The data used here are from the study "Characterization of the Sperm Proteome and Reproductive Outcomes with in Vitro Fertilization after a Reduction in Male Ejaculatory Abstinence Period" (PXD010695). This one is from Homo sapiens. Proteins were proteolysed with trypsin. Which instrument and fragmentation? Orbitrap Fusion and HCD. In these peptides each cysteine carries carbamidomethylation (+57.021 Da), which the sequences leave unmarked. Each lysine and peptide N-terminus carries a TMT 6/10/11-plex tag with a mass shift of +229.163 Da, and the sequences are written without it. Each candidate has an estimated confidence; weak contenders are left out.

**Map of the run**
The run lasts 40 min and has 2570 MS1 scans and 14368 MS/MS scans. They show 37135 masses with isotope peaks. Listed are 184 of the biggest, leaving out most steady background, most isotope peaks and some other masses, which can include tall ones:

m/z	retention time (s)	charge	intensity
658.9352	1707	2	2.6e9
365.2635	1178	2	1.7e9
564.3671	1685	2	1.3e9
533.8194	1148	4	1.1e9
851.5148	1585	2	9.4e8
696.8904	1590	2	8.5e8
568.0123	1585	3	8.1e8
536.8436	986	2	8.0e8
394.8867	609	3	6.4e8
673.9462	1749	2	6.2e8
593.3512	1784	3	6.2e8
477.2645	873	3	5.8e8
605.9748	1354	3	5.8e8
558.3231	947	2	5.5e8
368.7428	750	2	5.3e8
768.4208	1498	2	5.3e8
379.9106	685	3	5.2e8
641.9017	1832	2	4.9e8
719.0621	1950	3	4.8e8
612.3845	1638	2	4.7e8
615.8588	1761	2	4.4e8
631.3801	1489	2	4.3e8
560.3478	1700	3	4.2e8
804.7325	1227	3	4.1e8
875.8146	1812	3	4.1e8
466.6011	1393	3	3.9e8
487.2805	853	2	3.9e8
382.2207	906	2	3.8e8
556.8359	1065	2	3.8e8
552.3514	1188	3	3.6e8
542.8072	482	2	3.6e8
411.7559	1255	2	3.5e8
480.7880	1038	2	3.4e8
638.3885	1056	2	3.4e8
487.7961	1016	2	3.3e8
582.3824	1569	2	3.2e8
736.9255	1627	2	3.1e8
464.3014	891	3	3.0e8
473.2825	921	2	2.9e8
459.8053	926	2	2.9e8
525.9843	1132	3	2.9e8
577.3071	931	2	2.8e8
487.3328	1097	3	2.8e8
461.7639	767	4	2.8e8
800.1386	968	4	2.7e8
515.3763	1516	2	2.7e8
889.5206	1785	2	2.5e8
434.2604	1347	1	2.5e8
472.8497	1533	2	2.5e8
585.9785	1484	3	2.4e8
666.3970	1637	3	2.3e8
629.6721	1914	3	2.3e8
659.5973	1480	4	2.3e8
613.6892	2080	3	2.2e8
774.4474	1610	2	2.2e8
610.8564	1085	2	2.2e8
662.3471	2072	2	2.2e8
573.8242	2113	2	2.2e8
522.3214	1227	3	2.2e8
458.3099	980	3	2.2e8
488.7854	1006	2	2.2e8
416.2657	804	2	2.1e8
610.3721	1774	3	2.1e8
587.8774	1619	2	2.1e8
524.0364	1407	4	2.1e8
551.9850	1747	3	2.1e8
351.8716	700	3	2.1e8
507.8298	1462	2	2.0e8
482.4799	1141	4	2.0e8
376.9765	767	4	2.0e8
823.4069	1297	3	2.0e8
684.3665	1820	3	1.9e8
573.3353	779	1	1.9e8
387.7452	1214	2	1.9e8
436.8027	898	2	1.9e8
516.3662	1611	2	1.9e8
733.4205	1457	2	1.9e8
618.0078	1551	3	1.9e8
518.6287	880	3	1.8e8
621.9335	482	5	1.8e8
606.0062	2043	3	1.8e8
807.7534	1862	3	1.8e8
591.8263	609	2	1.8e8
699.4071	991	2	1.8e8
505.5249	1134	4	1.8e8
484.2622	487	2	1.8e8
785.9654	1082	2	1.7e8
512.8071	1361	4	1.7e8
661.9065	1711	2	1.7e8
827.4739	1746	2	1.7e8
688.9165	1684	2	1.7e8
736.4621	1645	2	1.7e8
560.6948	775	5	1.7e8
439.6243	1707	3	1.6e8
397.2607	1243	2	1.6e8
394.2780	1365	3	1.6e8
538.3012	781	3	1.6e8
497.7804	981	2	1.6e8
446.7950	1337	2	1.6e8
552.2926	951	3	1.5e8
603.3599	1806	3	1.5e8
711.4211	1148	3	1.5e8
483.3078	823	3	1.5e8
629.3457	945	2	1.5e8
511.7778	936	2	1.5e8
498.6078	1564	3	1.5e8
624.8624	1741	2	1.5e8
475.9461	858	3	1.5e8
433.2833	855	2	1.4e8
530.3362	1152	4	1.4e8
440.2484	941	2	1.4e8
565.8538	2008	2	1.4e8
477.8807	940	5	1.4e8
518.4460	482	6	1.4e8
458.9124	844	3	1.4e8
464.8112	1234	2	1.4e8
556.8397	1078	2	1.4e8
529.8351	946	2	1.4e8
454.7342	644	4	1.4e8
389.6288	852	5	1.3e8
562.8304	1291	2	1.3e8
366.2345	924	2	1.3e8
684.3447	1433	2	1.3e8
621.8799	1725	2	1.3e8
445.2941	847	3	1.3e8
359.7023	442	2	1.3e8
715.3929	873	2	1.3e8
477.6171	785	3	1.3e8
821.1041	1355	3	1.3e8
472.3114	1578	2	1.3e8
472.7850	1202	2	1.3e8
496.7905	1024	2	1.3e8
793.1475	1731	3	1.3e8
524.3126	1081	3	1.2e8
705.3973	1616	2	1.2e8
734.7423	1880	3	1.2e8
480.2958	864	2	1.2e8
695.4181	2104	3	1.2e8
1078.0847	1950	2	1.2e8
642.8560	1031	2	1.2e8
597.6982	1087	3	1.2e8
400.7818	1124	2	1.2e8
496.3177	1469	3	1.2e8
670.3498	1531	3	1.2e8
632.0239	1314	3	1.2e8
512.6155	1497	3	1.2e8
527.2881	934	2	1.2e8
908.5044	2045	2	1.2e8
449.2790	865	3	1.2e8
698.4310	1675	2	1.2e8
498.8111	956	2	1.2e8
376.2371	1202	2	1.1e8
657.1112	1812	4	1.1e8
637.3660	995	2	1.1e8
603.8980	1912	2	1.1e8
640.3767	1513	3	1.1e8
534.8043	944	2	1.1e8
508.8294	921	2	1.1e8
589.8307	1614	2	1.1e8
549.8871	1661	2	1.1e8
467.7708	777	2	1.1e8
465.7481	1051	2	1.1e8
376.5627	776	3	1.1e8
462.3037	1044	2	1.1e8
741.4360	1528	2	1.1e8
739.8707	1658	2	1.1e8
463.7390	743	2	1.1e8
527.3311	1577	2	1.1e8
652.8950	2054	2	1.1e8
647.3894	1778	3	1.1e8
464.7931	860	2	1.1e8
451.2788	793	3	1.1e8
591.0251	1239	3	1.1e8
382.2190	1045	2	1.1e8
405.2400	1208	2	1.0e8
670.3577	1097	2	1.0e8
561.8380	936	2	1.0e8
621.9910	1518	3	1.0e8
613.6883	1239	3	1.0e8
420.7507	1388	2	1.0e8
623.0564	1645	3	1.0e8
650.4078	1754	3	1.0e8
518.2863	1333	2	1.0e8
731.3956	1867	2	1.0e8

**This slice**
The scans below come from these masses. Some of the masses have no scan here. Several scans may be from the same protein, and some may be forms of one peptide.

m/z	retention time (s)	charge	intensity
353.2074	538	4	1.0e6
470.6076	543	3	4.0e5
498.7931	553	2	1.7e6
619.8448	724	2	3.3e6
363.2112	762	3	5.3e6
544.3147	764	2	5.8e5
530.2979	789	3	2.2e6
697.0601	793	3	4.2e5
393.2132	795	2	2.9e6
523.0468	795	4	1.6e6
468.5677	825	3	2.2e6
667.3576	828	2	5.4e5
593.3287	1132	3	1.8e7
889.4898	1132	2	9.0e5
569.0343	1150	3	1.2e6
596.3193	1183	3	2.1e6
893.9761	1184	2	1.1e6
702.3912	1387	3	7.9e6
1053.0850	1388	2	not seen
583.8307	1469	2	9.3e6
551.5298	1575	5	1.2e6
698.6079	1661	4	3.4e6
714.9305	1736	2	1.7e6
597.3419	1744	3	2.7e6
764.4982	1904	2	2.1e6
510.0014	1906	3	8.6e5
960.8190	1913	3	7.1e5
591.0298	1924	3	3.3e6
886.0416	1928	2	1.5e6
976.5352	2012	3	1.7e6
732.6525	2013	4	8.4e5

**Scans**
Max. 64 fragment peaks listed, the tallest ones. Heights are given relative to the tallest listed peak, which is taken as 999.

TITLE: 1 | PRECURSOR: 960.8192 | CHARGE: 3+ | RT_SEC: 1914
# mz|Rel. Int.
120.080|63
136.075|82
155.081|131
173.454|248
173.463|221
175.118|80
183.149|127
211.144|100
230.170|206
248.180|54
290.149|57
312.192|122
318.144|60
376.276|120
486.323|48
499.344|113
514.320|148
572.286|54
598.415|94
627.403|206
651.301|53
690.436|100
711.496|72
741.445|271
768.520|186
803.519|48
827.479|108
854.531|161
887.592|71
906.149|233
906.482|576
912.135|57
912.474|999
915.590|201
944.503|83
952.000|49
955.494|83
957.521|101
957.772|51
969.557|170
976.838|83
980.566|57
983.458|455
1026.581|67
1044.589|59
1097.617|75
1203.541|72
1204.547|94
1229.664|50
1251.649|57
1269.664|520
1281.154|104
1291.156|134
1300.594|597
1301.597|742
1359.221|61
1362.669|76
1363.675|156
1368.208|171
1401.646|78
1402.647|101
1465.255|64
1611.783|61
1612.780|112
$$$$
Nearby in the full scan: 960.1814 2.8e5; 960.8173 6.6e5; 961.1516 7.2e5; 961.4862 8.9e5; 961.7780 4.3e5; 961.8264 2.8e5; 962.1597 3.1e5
Ions assigned: 136.075 = immonium Y, 175.118 = y1, 230.170 = intact tag, 312.192 = PLT internal, 318.144 = PGY internal, 486.323 = a3, 514.320 = b3, 572.286 = y4, 627.403 = b4, 741.445 = b5, 854.531 = b6, 969.557 = b7, 983.458 = y8, 1026.581 = b8, 1097.617 = b9, 1203.541 = y10, 1204.547 = y10 isotope, 1251.649 = b11-H2O, 1269.664 = b11, 1300.594 = y11, 1301.597 = y11 isotope, 1401.646 = y12, 1402.647 = y12 isotope, 1611.783 = y14, 1612.780 = y14 isotope
Candidate: GNILNLN(+0.98)GAGDPLTPGYPANEYAYR
Match confidence: near certain, 99%
Source protein: Glutamate carboxypeptidase 2 (FOLH1, Q04609)

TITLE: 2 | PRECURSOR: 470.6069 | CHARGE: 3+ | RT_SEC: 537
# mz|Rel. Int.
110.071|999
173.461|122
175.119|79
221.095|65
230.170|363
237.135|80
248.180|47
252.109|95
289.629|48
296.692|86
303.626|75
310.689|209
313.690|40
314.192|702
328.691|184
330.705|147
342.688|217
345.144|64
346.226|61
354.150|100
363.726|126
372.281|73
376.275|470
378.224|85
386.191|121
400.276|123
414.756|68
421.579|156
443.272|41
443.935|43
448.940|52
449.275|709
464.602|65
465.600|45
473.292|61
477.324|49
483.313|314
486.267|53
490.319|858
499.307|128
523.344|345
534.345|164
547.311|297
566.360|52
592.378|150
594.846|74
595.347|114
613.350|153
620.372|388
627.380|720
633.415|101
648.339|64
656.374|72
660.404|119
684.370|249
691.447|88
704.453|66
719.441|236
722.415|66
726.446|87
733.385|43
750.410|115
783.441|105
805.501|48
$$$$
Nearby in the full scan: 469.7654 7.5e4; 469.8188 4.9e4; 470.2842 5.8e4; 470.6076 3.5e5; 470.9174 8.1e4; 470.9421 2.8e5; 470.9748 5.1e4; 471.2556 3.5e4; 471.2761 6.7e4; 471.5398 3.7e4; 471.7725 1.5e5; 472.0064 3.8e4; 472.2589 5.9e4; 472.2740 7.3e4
Ions assigned: 110.071 = immonium H, 230.170 = intact tag, 237.135 = HV internal, 252.109 = HN internal, 314.192 = y3^2+, 342.688 = b4^2+, 363.726 = y4^2+, 372.281 = a2, 376.275 = y1, 400.276 = b2, 449.275 = prec-CH4SO^3+, 464.602 = prec-H2O^3+, 473.292 = y2-NH3, 483.313 = b3-CH4SO, 490.319 = y2, 547.311 = b3, 620.372 = b4-CH4SO, 627.380 = y3, 656.374 = a4, 684.370 = b4, 719.441 = b5-CH4SO, 726.446 = y4, 783.441 = b5
Candidate: GLM(+15.99)HVHNK
Match confidence: near certain, 99%
Source protein: Glucosamine-6-phosphate deaminase 2 (GNPDA2, Q8TDQ7)

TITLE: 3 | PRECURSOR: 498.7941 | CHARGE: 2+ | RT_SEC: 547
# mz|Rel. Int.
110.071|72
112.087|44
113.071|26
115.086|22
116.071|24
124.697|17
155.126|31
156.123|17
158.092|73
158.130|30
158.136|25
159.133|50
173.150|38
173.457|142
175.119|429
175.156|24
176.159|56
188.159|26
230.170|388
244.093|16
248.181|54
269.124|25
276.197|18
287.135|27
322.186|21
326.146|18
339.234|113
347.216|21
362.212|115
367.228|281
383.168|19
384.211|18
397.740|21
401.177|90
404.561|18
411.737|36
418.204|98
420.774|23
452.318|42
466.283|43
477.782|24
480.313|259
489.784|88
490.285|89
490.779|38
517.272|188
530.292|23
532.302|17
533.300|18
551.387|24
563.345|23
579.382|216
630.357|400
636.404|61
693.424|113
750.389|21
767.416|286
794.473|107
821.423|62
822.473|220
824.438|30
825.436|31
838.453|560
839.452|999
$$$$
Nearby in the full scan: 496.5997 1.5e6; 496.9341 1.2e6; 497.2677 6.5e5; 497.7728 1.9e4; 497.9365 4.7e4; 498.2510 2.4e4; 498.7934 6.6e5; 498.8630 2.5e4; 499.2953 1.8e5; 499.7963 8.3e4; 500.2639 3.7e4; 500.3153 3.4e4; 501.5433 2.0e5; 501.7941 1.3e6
Ions assigned: 110.071 = immonium H, 112.087 = immonium R-NH3, 158.092 = y1-NH3, 175.119 = y1, 230.170 = intact tag, 244.093 = GGE internal, 287.135 = y2-NH3, 339.234 = a1, 347.216 = b5^2+, 367.228 = b1, 401.177 = y4-NH3, 411.737 = b6^2+, 418.204 = y4, 452.318 = a2, 480.313 = b2, 489.784 = prec-H2O^2+, 490.285 = prec-NH3^2+, 517.272 = y5, 551.387 = a3, 579.382 = b3, 630.357 = y6, 636.404 = b4, 693.424 = b5, 794.473 = a6, 822.473 = b6
Candidate: HLVGGER
Match confidence: near certain, 99%
Source protein: NHL repeat-containing protein 2 (NHLRC2, Q8NBF2)

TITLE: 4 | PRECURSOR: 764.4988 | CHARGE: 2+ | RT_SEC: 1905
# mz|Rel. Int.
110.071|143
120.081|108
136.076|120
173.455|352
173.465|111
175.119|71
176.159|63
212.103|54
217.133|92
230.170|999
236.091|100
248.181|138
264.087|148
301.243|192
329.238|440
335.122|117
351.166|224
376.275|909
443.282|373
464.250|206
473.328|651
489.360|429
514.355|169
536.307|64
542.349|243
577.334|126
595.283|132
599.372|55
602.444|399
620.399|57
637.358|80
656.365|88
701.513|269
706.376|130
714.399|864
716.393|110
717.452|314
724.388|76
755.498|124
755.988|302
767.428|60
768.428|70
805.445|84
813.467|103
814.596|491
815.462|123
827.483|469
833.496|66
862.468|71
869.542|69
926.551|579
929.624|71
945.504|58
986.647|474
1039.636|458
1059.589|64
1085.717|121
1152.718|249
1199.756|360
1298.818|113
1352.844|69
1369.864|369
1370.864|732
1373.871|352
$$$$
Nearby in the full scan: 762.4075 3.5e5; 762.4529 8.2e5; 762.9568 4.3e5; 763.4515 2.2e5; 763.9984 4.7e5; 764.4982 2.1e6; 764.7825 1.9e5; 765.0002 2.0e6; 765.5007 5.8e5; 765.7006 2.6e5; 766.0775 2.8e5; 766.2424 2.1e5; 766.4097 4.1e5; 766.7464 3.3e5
Ions assigned: 230.170 = intact tag, 301.243 = a1, 329.238 = b1, 376.275 = y1, 443.282 = b2, 489.360 = y2, 514.355 = a3, 542.349 = b3, 599.372 = b4, 602.444 = y3, 701.513 = y4, 714.399 = b5, 755.498 = prec-H2O^2+, 755.988 = prec-NH3^2+, 814.596 = y5, 827.483 = b6, 926.551 = b7, 929.624 = y6, 986.647 = y7, 1039.636 = b8, 1085.717 = y8, 1152.718 = b9, 1199.756 = y9
Candidate: VNVGDIVIIK
Match confidence: near certain, 99%
Source protein: Isoform 3 of Phospholipid-transporting ATPase IA (ATP8A1, Q9Y2Q0-3)

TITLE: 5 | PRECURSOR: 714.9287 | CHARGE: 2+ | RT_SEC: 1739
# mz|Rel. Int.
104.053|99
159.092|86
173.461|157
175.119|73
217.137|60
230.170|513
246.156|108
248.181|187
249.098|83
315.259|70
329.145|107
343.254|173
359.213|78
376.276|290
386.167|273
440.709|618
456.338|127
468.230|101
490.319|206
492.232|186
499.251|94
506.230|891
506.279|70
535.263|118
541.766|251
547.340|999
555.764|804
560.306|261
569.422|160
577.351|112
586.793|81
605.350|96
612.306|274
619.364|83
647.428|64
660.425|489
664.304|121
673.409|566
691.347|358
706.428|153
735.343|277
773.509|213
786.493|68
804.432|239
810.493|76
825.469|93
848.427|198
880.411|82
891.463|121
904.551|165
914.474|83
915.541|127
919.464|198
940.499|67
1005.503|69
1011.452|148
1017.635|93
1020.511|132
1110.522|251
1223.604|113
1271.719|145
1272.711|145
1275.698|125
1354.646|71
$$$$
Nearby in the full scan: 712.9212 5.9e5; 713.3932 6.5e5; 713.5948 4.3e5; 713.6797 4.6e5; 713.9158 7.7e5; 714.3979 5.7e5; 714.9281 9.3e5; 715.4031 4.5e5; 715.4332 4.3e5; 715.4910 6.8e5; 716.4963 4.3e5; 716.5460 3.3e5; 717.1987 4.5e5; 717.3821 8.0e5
Ions assigned: 230.170 = intact tag, 359.213 = b1, 376.276 = y1, 506.279 = b2, 619.364 = b3, 647.428 = y4, 810.493 = y5, 940.499 = b6
Candidate: EFIYASLK
Match confidence: very likely, 90%
Source protein: Exocyst complex component 6 (EXOC6, Q8TAG9)

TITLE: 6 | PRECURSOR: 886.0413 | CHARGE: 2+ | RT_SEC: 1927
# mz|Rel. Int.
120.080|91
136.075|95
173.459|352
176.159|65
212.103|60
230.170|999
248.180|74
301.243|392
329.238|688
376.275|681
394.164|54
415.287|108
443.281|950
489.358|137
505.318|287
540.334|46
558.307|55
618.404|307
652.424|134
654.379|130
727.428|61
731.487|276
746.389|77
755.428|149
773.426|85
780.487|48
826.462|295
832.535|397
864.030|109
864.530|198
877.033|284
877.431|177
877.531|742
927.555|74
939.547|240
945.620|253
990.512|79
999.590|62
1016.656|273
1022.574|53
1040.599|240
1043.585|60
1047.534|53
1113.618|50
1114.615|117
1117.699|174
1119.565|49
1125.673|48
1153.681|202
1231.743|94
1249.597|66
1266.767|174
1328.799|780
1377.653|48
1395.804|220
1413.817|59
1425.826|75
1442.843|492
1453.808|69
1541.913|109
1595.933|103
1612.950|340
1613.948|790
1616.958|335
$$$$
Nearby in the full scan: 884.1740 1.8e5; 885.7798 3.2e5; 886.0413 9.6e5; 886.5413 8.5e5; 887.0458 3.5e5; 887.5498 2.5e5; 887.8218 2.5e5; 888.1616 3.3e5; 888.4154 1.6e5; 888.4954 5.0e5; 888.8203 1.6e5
Ions assigned: 212.103 = NP internal, 230.170 = intact tag, 301.243 = a1, 329.238 = b1, 376.275 = y1, 415.287 = a2, 443.281 = b2, 505.318 = y2, 540.334 = b3, 618.404 = y3, 654.379 = b4, 727.428 = a5, 731.487 = y4, 755.428 = b5, 826.462 = b6, 832.535 = y5, 877.033 = prec-H2O^2+, 877.531 = prec-NH3^2+, 939.547 = b7, 945.620 = y6, 1016.656 = y7, 1040.599 = b8, 1117.699 = y8, 1153.681 = b9, 1231.743 = y9, 1266.767 = b10, 1328.799 = y10, 1395.804 = b11, 1425.826 = y11-NH3, 1442.843 = y11
Candidate: VNPNTALTLLEK
Match confidence: near certain, 99%
Source protein: Exocyst complex component 6 (EXOC6, Q8TAG9)

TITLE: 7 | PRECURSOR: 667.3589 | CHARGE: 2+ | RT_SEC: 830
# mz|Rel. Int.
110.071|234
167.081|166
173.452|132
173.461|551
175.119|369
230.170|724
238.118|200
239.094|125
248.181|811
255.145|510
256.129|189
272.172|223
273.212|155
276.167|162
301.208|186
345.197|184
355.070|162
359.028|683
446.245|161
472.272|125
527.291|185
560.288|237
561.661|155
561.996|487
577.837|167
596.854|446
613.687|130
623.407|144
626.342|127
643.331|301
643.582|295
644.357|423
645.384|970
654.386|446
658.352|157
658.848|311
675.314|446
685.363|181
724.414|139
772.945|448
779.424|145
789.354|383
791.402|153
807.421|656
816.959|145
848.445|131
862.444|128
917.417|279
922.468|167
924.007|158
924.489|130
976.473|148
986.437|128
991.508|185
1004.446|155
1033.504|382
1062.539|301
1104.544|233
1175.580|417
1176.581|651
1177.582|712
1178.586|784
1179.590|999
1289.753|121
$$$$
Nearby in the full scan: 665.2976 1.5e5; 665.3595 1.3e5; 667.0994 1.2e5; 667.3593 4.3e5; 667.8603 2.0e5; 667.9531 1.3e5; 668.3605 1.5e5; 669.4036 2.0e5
Ions assigned: 175.119 = y1, 230.170 = intact tag, 238.118 = PSA-H2O internal, 255.145 = y2-NH3, 256.129 = PSA internal, 272.172 = y2, 273.212 = a1, 301.208 = b1, 472.272 = b3, 527.291 = y5, 626.342 = b5-H2O, 644.357 = b5, 658.352 = prec-H2O^2+, 658.848 = prec-NH3^2+, 779.424 = a6, 791.402 = y7, 807.421 = b6, 862.444 = y8, 976.473 = y9, 991.508 = b8, 1033.504 = y10, 1062.539 = b9
Candidate: AGNATYPSAPR
Match confidence: near certain, 99%
Source protein: Ciliary microtubule associated protein 1B (CIMAP1B, A8MYP8)

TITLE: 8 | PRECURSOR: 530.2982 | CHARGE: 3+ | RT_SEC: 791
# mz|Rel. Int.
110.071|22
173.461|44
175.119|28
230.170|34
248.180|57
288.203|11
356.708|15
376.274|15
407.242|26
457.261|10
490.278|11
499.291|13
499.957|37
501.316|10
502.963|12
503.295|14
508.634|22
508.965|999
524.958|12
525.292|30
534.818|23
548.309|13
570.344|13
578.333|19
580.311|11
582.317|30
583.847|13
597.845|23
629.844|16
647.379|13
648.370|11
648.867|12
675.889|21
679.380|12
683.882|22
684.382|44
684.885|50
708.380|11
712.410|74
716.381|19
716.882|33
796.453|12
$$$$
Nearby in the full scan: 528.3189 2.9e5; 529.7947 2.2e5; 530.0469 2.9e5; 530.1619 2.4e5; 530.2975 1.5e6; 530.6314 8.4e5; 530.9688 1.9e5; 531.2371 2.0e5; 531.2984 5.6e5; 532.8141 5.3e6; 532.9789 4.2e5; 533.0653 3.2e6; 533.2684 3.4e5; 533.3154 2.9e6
Ions assigned: 175.119 = y1, 230.170 = intact tag, 356.708 = y7^2+, 457.261 = b3-CH4SO, 501.316 = y5, 508.965 = prec-CH4SO^3+, 534.818 = y10^2+, 570.344 = b4-CH4SO, 578.333 = y11^2+, 580.311 = b9^2+, 629.844 = b10^2+, 679.380 = b11^2+, 712.410 = y7
Candidate: GM(+15.99)SISRPNAVVGR
Match confidence: very likely, 90%
Source protein: Beta-1,4-galactosyltransferase 1 (B4GALT1, P15291)

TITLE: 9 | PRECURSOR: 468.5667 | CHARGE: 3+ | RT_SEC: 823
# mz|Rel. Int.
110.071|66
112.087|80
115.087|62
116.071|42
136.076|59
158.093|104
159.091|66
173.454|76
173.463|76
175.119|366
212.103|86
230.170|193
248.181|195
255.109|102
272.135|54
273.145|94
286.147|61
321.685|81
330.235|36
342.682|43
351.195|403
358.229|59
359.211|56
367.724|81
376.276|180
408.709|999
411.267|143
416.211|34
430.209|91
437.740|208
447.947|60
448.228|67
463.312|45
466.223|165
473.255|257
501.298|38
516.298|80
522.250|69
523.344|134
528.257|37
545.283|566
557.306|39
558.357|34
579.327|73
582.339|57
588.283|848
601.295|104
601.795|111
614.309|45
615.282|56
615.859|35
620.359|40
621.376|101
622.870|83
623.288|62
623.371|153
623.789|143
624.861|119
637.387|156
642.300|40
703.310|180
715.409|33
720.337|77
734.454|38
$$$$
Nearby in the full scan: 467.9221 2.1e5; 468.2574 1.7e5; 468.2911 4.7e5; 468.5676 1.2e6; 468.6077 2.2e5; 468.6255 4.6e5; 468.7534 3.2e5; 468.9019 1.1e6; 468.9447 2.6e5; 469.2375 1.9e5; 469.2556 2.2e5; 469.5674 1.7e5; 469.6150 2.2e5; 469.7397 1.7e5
Ions assigned: 112.087 = immonium R-NH3, 158.093 = y1-NH3, 159.091 = immonium W, 175.119 = y1, 230.170 = intact tag, 272.135 = DR internal, 273.145 = y4^2+, 330.235 = a2, 342.682 = y5-NH3^2+, 351.195 = y5^2+, 358.229 = b2, 408.709 = y6^2+, 430.209 = b6^2+, 448.228 = y3, 466.223 = y7^2+, 473.255 = b3, 522.250 = b8^2+, 528.257 = y4-NH3, 545.283 = y4, 588.283 = b4, 703.310 = b5
Candidate: GADDDRPSWR
Match confidence: near certain, 99%
Source protein: Eukaryotic translation initiation factor 3 subunit A (EIF3A, Q14152)

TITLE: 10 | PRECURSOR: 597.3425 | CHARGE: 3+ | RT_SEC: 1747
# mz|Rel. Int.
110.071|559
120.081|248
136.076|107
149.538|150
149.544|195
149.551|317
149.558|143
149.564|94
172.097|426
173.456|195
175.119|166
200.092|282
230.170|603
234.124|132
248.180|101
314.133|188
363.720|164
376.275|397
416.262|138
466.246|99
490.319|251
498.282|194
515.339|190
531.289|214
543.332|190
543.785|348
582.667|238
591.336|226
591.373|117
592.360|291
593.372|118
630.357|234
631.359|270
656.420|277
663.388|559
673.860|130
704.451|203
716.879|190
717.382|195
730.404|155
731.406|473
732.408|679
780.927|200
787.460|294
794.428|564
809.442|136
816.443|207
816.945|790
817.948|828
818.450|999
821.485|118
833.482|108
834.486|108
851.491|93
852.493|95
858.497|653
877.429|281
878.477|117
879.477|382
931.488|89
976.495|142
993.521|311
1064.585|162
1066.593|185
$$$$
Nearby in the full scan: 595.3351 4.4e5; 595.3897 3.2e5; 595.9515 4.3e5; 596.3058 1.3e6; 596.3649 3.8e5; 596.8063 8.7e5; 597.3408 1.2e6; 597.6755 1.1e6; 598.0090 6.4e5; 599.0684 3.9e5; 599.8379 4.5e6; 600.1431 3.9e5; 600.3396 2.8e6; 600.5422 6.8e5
Ions assigned: 120.081 = immonium F, 230.170 = intact tag, 376.275 = y1, 490.319 = y2, 515.339 = b3, 591.336 = prec-H2O^3+, 591.373 = y3, 673.860 = y10^2+, 704.451 = y4, 730.404 = y11^2+
Candidate: TLAFTSVDLTNK with a sodium ion in place of a proton (+21.982 Da); the site is not settled
Match confidence: toss-up, 40%
Alternatives: TGPKMEGSGGRVR [long shot, 10%]
More than one peptide fits the precursor and some of the fragments.
Source protein: Acyl-coenzyme A thioesterase 13 (ACOT13, Q9NPJ3), if the peptide is right

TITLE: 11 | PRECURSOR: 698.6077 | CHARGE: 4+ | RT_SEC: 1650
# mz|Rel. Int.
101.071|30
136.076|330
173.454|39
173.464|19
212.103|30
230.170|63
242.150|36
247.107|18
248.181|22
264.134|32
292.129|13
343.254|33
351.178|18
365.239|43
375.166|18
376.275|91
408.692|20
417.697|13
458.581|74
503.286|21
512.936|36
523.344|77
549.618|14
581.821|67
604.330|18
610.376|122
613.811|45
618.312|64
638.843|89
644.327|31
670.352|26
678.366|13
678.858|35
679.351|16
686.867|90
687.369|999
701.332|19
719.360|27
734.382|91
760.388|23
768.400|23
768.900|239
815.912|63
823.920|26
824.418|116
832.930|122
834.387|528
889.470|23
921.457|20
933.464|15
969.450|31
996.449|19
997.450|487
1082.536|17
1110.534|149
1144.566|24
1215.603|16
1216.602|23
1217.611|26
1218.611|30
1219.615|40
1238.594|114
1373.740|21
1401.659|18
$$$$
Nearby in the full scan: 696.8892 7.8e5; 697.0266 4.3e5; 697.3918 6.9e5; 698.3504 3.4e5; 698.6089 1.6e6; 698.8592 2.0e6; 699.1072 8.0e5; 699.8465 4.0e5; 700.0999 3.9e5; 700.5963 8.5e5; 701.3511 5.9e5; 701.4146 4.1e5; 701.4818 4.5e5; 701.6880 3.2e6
Ions assigned: no assignments
Candidate: unknown

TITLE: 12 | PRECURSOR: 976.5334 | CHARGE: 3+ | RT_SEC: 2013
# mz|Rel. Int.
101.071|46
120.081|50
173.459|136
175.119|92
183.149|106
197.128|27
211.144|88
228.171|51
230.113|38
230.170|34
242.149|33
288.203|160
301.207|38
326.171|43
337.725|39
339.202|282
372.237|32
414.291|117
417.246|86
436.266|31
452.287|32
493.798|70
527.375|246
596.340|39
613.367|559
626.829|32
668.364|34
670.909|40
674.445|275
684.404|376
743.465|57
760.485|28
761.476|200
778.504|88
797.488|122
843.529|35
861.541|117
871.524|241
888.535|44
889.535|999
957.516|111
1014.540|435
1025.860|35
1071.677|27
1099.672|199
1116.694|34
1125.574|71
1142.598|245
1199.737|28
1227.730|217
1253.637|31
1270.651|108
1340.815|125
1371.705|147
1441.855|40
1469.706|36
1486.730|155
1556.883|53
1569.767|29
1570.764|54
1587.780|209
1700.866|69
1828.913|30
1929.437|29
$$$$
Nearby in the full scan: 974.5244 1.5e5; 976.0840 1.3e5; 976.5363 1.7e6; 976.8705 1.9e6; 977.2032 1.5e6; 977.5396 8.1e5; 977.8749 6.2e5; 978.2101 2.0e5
Ions assigned: 101.071 = immonium Q, 120.081 = immonium F, 175.119 = y1, 183.149 = PL-CO internal, 197.128 = PV internal, 211.144 = PL internal, 230.113 = TQ internal, 230.170 = intact tag, 242.149 = LQ internal, 288.203 = y2, 301.207 = b1, 326.171 = PVE internal, 339.202 = QPL internal, 414.291 = b2, 417.246 = y3, 452.287 = PLQI internal, 527.375 = b3, 596.340 = y5-NH3, 613.367 = y5, 626.829 = y11-H2O^2+, 668.364 = PLQITD internal, 674.445 = b4, 684.404 = y6, 743.465 = b5-H2O, 761.476 = b5, 797.488 = y7, 861.541 = a6, 871.524 = b6-H2O, 889.535 = b6, 957.516 = y8, 1014.540 = y9, 1071.677 = a8, 1099.672 = b8, 1125.574 = y10-NH3, 1142.598 = y10, 1199.737 = a9, 1227.730 = b9, 1253.637 = y11-NH3, 1270.651 = y11, 1340.815 = b10, 1371.705 = y12, 1441.855 = b11, 1469.706 = y13-NH3, 1486.730 = y13, 1556.883 = b12, 1569.767 = y14-H2O, 1570.764 = y14-NH3, 1587.780 = y14, 1700.866 = y15, 1828.913 = y16
Candidate: AILFSQPLQITDTQQGCIAPVELR
Match confidence: near certain, 99%
Source protein: NHL repeat-containing protein 2 (NHLRC2, Q8NBF2)

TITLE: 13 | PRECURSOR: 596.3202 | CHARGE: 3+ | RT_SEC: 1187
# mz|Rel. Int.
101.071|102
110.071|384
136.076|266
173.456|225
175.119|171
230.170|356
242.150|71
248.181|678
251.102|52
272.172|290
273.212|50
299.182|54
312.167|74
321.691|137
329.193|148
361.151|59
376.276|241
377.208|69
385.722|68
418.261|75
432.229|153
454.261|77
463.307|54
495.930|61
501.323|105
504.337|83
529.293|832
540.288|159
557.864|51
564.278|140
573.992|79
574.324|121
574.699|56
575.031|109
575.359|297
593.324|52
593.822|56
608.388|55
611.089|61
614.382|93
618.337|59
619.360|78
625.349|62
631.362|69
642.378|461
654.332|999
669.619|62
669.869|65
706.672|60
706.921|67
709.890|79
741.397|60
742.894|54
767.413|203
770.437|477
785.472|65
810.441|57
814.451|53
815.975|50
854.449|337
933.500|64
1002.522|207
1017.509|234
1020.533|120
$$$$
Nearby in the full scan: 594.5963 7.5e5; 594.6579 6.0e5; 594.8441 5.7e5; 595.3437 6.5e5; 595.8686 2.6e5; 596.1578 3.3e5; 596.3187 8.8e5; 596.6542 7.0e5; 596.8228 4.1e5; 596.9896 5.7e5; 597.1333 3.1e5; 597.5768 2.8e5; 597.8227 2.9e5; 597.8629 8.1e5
Ions assigned: 101.071 = immonium Q, 136.076 = immonium Y, 175.119 = y1, 230.170 = intact tag, 242.150 = QI internal, 251.102 = YS internal, 312.167 = y3-NH3, 329.193 = y3, 529.293 = b3, 540.288 = y5, 564.278 = y11-H2O^2+, 614.382 = a4, 625.349 = b4-NH3, 642.378 = b4, 654.332 = y7, 767.413 = y8, 770.437 = b5, 854.449 = y9, 933.500 = b6, 1002.522 = b7-H2O, 1017.509 = y10, 1020.533 = b7
Candidate: NGQIQYSIGGPNPGR
Match confidence: near certain, 99%
Source protein: NHL repeat-containing protein 2 (NHLRC2, Q8NBF2)

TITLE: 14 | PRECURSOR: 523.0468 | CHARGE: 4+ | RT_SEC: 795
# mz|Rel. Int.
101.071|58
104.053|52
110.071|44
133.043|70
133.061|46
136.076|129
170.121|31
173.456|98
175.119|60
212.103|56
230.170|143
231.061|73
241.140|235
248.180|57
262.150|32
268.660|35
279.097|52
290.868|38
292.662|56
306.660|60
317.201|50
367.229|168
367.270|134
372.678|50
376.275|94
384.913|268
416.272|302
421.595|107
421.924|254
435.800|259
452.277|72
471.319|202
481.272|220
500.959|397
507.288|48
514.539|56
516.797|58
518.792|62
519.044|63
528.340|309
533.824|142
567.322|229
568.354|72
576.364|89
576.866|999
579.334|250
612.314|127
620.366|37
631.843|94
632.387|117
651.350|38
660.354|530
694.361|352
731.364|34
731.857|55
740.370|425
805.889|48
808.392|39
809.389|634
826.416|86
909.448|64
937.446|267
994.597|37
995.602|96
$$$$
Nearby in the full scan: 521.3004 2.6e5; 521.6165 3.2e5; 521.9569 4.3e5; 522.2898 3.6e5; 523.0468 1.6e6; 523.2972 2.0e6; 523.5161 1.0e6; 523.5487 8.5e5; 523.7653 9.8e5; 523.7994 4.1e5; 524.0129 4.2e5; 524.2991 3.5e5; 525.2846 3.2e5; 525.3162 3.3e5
Ions assigned: 101.071 = immonium Q, 110.071 = immonium H, 136.076 = immonium Y, 212.103 = PN internal, 230.170 = intact tag, 231.061 = DD internal, 279.097 = YD internal, 290.868 = y3^3+, 317.201 = b1, 367.270 = y2^2+, 376.275 = y1, 384.913 = y6^3+, 416.272 = b2, 435.800 = y3^2+, 471.319 = y4^2+, 518.792 = prec-NH3^4+, 519.044 = prec-NH3^4+ isotope, 528.340 = y5^2+, 568.354 = y6-NH3^2+, 576.866 = y6^2+, 579.334 = b3, 632.387 = y7-NH3^2+, 694.361 = b4, 809.389 = b5, 909.448 = a6, 937.446 = b6
Candidate: SVYDDQPNAHKK
Match confidence: near certain, 99%
Source protein: Exocyst complex component 6 (EXOC6, Q8TAG9)

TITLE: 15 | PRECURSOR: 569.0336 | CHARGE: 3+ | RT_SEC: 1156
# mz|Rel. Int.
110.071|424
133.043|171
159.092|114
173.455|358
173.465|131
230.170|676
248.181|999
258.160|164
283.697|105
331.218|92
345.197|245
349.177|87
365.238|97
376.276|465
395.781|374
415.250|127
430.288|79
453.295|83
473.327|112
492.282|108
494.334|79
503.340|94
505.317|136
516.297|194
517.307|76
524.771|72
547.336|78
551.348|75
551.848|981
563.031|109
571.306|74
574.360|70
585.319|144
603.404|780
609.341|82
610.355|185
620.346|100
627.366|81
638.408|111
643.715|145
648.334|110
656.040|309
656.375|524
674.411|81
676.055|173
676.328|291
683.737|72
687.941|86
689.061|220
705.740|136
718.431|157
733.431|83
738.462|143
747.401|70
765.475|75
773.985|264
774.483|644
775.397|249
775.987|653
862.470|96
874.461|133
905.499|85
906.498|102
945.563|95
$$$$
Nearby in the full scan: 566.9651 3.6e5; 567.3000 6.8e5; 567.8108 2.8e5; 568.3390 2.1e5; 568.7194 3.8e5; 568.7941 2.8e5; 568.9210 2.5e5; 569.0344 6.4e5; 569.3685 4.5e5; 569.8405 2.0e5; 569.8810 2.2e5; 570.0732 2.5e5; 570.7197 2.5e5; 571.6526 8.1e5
Ions assigned: 230.170 = intact tag, 331.218 = b1, 376.276 = y1, 430.288 = b2, 494.334 = b5^2+, 551.848 = b6^2+, 563.031 = prec-H2O^3+, 603.404 = y4, 638.408 = y8^2+, 687.941 = y9^2+, 718.431 = y5
Candidate: TVSLKDGAVK
Match confidence: very likely, 95%
Source protein: NHL repeat-containing protein 2 (NHLRC2, Q8NBF2)

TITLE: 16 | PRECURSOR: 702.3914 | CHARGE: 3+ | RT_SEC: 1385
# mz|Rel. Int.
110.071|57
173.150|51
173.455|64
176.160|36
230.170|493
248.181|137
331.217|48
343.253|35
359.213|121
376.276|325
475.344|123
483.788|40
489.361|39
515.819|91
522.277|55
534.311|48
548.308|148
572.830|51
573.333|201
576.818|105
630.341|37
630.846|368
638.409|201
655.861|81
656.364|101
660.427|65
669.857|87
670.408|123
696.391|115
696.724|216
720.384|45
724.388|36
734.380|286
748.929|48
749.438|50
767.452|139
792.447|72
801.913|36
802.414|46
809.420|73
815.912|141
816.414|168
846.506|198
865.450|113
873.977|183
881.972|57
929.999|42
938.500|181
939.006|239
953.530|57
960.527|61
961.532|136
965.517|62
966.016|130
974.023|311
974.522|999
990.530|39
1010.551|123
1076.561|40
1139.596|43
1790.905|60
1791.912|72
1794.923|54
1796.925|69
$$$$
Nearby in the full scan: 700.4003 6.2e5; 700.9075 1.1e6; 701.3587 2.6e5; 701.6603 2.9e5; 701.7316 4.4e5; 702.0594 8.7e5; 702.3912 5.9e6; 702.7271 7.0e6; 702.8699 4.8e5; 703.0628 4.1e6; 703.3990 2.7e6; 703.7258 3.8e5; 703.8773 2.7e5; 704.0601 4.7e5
Ions assigned: 230.170 = intact tag, 331.217 = a1, 359.213 = b1, 376.276 = y1, 475.344 = y2, 483.788 = b4^2+, 522.277 = b2, 548.308 = b5^2+, 576.818 = b6^2+, 638.409 = y3, 669.857 = b7^2+, 696.391 = prec-H2O^3+, 696.724 = prec-H2O^3+ isotope, 734.380 = b8^2+, 748.929 = y8^2+, 749.438 = y4-H2O, 767.452 = y4, 792.447 = y9^2+, 815.912 = b9^2+, 816.414 = b9^2+ isotope, 865.450 = b10^2+, 873.977 = y10^2+, 953.530 = y5, 1010.551 = y6, 1139.596 = y7
Candidate: EYSKEGWEYVK
Match confidence: near certain, 99%
Source protein: MICOS complex subunit MIC13 (MICOS13, Q5XKP0)

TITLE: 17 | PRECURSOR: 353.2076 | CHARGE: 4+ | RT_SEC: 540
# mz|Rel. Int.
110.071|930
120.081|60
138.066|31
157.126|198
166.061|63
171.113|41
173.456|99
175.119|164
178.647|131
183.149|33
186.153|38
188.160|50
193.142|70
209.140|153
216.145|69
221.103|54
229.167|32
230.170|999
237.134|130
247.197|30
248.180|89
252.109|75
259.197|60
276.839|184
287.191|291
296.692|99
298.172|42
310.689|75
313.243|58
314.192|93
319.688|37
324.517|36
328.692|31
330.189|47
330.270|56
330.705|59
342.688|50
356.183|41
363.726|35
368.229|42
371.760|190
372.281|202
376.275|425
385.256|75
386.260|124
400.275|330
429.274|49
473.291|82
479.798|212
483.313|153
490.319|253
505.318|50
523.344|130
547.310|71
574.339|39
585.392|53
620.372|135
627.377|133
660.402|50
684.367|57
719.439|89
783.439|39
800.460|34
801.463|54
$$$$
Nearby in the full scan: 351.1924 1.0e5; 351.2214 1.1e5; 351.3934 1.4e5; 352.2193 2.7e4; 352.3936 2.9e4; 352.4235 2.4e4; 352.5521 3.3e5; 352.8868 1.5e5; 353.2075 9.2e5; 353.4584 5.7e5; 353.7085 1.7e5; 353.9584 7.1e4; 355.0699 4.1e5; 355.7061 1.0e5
Same neutral mass as scan 2, in a different charge state and at about the same time. Shared peaks include that scan's b4, b4^2+, b5, y1, y2, y3, y3^2+ and y4^2+.
Ions assigned: 110.071 = immonium H, 230.170 = intact tag, 259.197 = a1, 287.191 = b1, 314.192 = y3^2+, 342.688 = b4^2+, 363.726 = y4^2+, 372.281 = a2, 376.275 = y1, 400.275 = b2, 473.291 = y2-NH3, 483.313 = b3-CH4SO, 490.319 = y2, 547.310 = b3, 620.372 = b4-CH4SO, 627.377 = y3, 684.367 = b4, 719.439 = b5-CH4SO, 783.439 = b5
Candidate: GLM(+15.99)HVHNK
Match confidence: near certain, 99%
Source protein: Glucosamine-6-phosphate deaminase 2 (GNPDA2, Q8TDQ7)

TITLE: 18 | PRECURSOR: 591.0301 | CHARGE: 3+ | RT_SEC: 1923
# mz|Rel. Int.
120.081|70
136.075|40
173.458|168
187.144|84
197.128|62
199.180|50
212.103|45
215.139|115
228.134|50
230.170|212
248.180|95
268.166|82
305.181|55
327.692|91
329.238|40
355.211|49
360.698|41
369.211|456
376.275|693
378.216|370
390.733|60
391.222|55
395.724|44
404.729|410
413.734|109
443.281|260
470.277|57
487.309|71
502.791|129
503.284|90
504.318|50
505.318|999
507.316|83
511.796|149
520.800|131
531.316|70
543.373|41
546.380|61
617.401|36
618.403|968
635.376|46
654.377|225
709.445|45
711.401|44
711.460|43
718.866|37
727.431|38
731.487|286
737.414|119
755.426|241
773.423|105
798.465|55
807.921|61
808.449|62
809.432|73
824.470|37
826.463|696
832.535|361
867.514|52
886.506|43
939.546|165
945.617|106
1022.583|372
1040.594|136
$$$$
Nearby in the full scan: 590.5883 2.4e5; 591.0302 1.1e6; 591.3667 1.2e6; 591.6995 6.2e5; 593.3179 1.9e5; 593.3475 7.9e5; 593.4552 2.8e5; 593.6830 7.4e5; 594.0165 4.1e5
Same neutral mass as scan 6, in a different charge state and at about the same time. The peaks in common include that scan's b7, b8, y1, y2, y3, y4, y5 and y6.
Ions assigned: 187.144 = LT-CO internal, 197.128 = LT-H2O internal, 212.103 = NP internal, 215.139 = LT internal, 230.170 = intact tag, 329.238 = b1, 376.275 = y1, 443.281 = b2, 487.309 = y2-H2O, 505.318 = y2, 618.403 = y3, 654.377 = b4, 727.431 = a5, 731.487 = y4, 737.414 = b5-H2O, 755.426 = b5, 798.465 = a6, 808.449 = b6-H2O, 809.432 = b6-NH3, 826.463 = b6, 832.535 = y5, 939.546 = b7, 945.617 = y6, 1022.583 = b8-H2O, 1040.594 = b8
Candidate: VNPNTALTLLEK
Match confidence: near certain, 99%
Source protein: Exocyst complex component 6 (EXOC6, Q8TAG9)

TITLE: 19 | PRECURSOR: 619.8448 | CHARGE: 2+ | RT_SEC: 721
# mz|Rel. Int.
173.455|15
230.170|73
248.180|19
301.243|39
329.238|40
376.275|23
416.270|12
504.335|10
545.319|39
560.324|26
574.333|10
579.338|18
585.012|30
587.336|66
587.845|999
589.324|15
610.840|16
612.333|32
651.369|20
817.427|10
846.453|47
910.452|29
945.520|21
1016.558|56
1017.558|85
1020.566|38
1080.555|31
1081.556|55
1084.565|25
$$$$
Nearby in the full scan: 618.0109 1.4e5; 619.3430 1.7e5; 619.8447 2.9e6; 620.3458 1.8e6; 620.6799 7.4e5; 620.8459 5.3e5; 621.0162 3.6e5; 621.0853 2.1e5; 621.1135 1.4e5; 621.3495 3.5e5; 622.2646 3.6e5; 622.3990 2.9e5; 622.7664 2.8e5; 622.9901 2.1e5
Ions assigned: 230.170 = intact tag, 301.243 = a1, 329.238 = b1, 376.275 = y1, 416.270 = b2, 504.335 = y2, 587.845 = prec-CH4SO^2+, 610.840 = prec-H2O^2+, 651.369 = y3, 846.453 = y6-CH4SO, 910.452 = y6
Candidate: VSGDM(+15.99)QK
Match confidence: very likely, 90%
Source protein: 14 kDa phosphohistidine phosphatase (PHPT1, Q9NRX4)

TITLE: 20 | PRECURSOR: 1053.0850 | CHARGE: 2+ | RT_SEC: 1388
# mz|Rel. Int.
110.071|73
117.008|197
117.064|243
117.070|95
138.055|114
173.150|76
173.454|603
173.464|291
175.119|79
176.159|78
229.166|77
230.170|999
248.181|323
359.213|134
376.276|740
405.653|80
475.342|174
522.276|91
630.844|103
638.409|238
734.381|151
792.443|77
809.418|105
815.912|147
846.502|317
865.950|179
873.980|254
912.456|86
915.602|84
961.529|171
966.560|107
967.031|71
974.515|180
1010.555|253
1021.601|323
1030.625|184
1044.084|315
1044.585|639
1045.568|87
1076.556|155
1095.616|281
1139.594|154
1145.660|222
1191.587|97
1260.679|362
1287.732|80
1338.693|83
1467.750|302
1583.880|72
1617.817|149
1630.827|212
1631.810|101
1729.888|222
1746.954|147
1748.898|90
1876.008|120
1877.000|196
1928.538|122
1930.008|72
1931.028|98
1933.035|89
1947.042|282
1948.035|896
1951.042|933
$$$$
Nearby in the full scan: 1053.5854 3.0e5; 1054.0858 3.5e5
The same neutral mass as scan 16, at another charge and at about the same time. The peaks in common include that scan's b9^2+, y1, y2, y3, y6, y7, y9^2+ and y10^2+.
Ions assigned: 230.170 = intact tag, 359.213 = b1, 376.276 = y1, 475.342 = y2, 522.276 = b2, 638.409 = y3, 734.381 = b8^2+, 792.443 = y9^2+, 815.912 = b9^2+, 873.980 = y10^2+, 966.560 = b4, 1010.555 = y6, 1044.084 = prec-H2O^2+, 1044.585 = prec-NH3^2+, 1095.616 = b5, 1139.594 = y7, 1338.693 = b7, 1467.750 = b8, 1583.880 = y9, 1630.827 = b9, 1729.888 = b10, 1746.954 = y10
Candidate: EYSKEGWEYVK
Match confidence: near certain, 99%
Source protein: MICOS complex subunit MIC13 (MICOS13, Q5XKP0)

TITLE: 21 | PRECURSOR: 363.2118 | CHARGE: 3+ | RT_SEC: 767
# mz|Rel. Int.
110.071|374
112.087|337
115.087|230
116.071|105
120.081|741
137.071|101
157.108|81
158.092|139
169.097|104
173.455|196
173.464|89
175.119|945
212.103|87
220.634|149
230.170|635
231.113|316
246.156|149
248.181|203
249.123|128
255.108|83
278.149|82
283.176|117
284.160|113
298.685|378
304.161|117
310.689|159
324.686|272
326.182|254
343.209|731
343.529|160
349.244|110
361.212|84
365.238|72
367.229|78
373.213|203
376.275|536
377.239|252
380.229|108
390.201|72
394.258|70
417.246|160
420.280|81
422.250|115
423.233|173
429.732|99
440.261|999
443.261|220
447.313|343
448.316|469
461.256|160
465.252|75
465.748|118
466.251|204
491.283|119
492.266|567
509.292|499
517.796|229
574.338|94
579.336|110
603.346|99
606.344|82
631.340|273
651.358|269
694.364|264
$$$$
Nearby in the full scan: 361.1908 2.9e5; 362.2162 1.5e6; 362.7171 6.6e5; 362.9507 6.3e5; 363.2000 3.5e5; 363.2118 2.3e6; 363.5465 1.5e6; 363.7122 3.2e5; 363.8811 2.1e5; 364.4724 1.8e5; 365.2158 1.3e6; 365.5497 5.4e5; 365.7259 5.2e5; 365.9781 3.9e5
Ions assigned: 112.087 = immonium R-NH3, 120.081 = immonium F, 157.108 = y1-H2O, 158.092 = y1-NH3, 169.097 = PA internal, 175.119 = y1, 220.634 = y4^2+, 230.170 = intact tag, 246.156 = y2, 298.685 = y5^2+, 324.686 = b3^2+, 326.182 = y3-NH3, 343.209 = y3, 349.244 = a1, 373.213 = b4^2+, 377.239 = b1, 422.250 = y4-H2O, 423.233 = y4-NH3, 440.261 = y4, 492.266 = b2, 579.336 = y5-NH3, 631.340 = b3-NH3, 694.364 = y6-NH3
Candidate: FDRPPAR
Match confidence: near certain, 99%
Source protein: Serine/arginine-rich splicing factor 7 (SRSF7, Q16629)

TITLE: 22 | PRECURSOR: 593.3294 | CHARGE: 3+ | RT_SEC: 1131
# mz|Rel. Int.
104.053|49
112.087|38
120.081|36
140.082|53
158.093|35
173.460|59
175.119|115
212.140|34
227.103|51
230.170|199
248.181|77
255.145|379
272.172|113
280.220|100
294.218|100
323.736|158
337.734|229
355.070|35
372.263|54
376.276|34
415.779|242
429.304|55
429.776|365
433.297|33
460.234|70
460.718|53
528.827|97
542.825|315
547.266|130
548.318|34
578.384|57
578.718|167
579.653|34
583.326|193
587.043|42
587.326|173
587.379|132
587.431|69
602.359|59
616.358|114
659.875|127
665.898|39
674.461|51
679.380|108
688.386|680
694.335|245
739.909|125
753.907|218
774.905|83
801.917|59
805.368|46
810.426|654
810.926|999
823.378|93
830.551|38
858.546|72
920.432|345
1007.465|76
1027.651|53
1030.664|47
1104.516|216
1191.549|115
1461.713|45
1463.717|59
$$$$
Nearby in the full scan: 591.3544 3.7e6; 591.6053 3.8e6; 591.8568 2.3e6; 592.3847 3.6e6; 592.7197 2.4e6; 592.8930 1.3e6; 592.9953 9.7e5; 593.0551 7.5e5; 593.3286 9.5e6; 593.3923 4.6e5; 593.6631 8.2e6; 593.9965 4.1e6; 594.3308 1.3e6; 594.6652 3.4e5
Ions assigned: 104.053 = immonium M, 112.087 = immonium R-NH3, 120.081 = immonium F, 158.093 = y1-NH3, 175.119 = y1, 227.103 = PE internal, 230.170 = intact tag, 255.145 = y2-NH3, 272.172 = y2, 294.218 = b1^2+, 337.734 = b2^2+, 429.776 = b4^2+, 460.234 = y4, 460.718 = y8^2+, 542.825 = b6^2+, 547.266 = y5, 587.326 = prec-H2O^3+, 587.431 = b1, 616.358 = b7^2+, 659.875 = b8^2+, 674.461 = b2, 679.380 = b9-H2O^2+, 688.386 = b9^2+, 694.335 = y6, 753.907 = b10^2+, 805.368 = y7-H2O, 823.378 = y7, 830.551 = a4, 858.546 = b4, 920.432 = y8, 1007.465 = y9, 1104.516 = y10, 1191.549 = y11
Candidate: KSPSPEFSGMPR
Match confidence: near certain, 99%
Source protein: Glutamate carboxypeptidase 2 (FOLH1, Q04609) (or a close relative)

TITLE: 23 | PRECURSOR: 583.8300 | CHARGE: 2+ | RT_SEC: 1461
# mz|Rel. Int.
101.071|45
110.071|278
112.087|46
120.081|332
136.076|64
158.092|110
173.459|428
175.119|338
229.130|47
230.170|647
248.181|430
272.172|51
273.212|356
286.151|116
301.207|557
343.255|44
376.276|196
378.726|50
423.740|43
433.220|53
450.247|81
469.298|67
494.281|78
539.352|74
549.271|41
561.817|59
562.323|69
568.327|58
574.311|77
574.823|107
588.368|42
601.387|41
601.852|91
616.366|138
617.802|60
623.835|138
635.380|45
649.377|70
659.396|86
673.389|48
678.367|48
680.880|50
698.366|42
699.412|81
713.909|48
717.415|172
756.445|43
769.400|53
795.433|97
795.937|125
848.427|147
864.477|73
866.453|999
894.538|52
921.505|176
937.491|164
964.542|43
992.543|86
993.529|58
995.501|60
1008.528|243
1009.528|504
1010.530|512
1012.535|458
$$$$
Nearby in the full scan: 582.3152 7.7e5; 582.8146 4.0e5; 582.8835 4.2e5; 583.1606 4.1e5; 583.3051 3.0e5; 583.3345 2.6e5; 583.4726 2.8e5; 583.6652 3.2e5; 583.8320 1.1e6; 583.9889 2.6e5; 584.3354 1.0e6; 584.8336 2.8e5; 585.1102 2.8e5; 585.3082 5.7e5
Ions assigned: 112.087 = immonium R-NH3, 120.081 = immonium F, 158.092 = y1-NH3, 175.119 = y1, 229.130 = y2-NH3, 230.170 = intact tag, 273.212 = a1, 286.151 = y3-NH3, 301.207 = b1, 433.220 = y4-NH3, 450.247 = y4, 469.298 = b3, 574.823 = prec-H2O^2+, 588.368 = a4, 616.366 = b4, 698.366 = y6, 717.415 = b5, 769.400 = y7, 864.477 = b6, 866.453 = y8, 921.505 = b7, 964.542 = a8, 992.543 = b8
Candidate: APAFTFGAR
Match confidence: near certain, 99%
Source protein: Ciliary microtubule associated protein 1B (CIMAP1B, A8MYP8)

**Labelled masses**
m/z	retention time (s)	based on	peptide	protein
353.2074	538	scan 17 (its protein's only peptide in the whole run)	GLM(+15.99)HVHNK	GNPDA2 (rests on one peptide)
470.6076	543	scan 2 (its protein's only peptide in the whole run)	GLM(+15.99)HVHNK	GNPDA2 (rests on one peptide)
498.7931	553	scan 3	HLVGGER	NHLRC2
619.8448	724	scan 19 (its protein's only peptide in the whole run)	VSGDM(+15.99)QK	PHPT1 (rests on one peptide)
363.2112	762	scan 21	FDRPPAR	SRSF7
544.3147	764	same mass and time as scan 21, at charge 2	FDRPPAR	SRSF7
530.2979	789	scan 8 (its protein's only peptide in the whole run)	GM(+15.99)SISRPNAVVGR	B4GALT1 (rests on one peptide)
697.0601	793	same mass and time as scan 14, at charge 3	SVYDDQPNAHKK	EXOC6
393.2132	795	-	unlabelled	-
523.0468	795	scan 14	SVYDDQPNAHKK	EXOC6
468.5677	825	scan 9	GADDDRPSWR	EIF3A
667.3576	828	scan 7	AGNATYPSAPR	CIMAP1B
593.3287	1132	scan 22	KSPSPEFSGMPR	FOLH1 (or a close relative)
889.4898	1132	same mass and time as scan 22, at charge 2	KSPSPEFSGMPR	FOLH1 (or a close relative)
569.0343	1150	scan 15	TVSLKDGAVK	NHLRC2
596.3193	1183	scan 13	NGQIQYSIGGPNPGR	NHLRC2
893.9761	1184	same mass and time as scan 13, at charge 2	NGQIQYSIGGPNPGR	NHLRC2
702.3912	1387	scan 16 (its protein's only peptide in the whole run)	EYSKEGWEYVK	MICOS13 (rests on one peptide)
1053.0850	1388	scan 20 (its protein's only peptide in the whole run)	EYSKEGWEYVK	MICOS13 (rests on one peptide)
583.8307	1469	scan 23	APAFTFGAR	CIMAP1B
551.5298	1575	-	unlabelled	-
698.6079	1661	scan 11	unlabelled	-
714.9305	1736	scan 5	EFIYASLK	EXOC6
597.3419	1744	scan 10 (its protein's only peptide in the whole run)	TLAFTSVDLTNK, carrying a sodium ion in place of a proton (+21.982 Da) at an undetermined site (only a guess)	ACOT13, if the peptide is right (rests on one peptide)
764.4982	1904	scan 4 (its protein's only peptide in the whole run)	VNVGDIVIIK	ATP8A1 (rests on one peptide)
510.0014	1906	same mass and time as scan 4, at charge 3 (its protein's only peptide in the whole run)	VNVGDIVIIK	ATP8A1 (rests on one peptide)
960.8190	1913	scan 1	GNILNLN(+0.98)GAGDPLTPGYPANEYAYR	FOLH1
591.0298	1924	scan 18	VNPNTALTLLEK	EXOC6
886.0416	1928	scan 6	VNPNTALTLLEK	EXOC6
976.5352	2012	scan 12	AILFSQPLQITDTQQGCIAPVELR	NHLRC2
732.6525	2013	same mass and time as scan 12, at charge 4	AILFSQPLQITDTQQGCIAPVELR	NHLRC2

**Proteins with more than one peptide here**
- Scans 1 and 22: 2 peptides of Glutamate carboxypeptidase 2 (FOLH1, Q04609). These scans cover residues 256-280 and 500-511 of its 750 residues. 1 of the peptides could also come from a close relative.
- Scans 3, 12, 13 and 15: 4 peptides of NHL repeat-containing protein 2 (NHLRC2, Q8NBF2). These scans cover residues 254-268, 438-454 and 700-723 of its 726 residues.
- Scans 5, 6, 14 and 18: 3 peptides of Exocyst complex component 6 (EXOC6, Q8TAG9). These scans cover residues 35-46, 494-501 and 750-761 of its 804 residues.
- Scans 7 and 23: 2 peptides of Ciliary microtubule associated protein 1B (CIMAP1B, A8MYP8). These scans cover residues 48-56 and 112-122 of its 253 residues.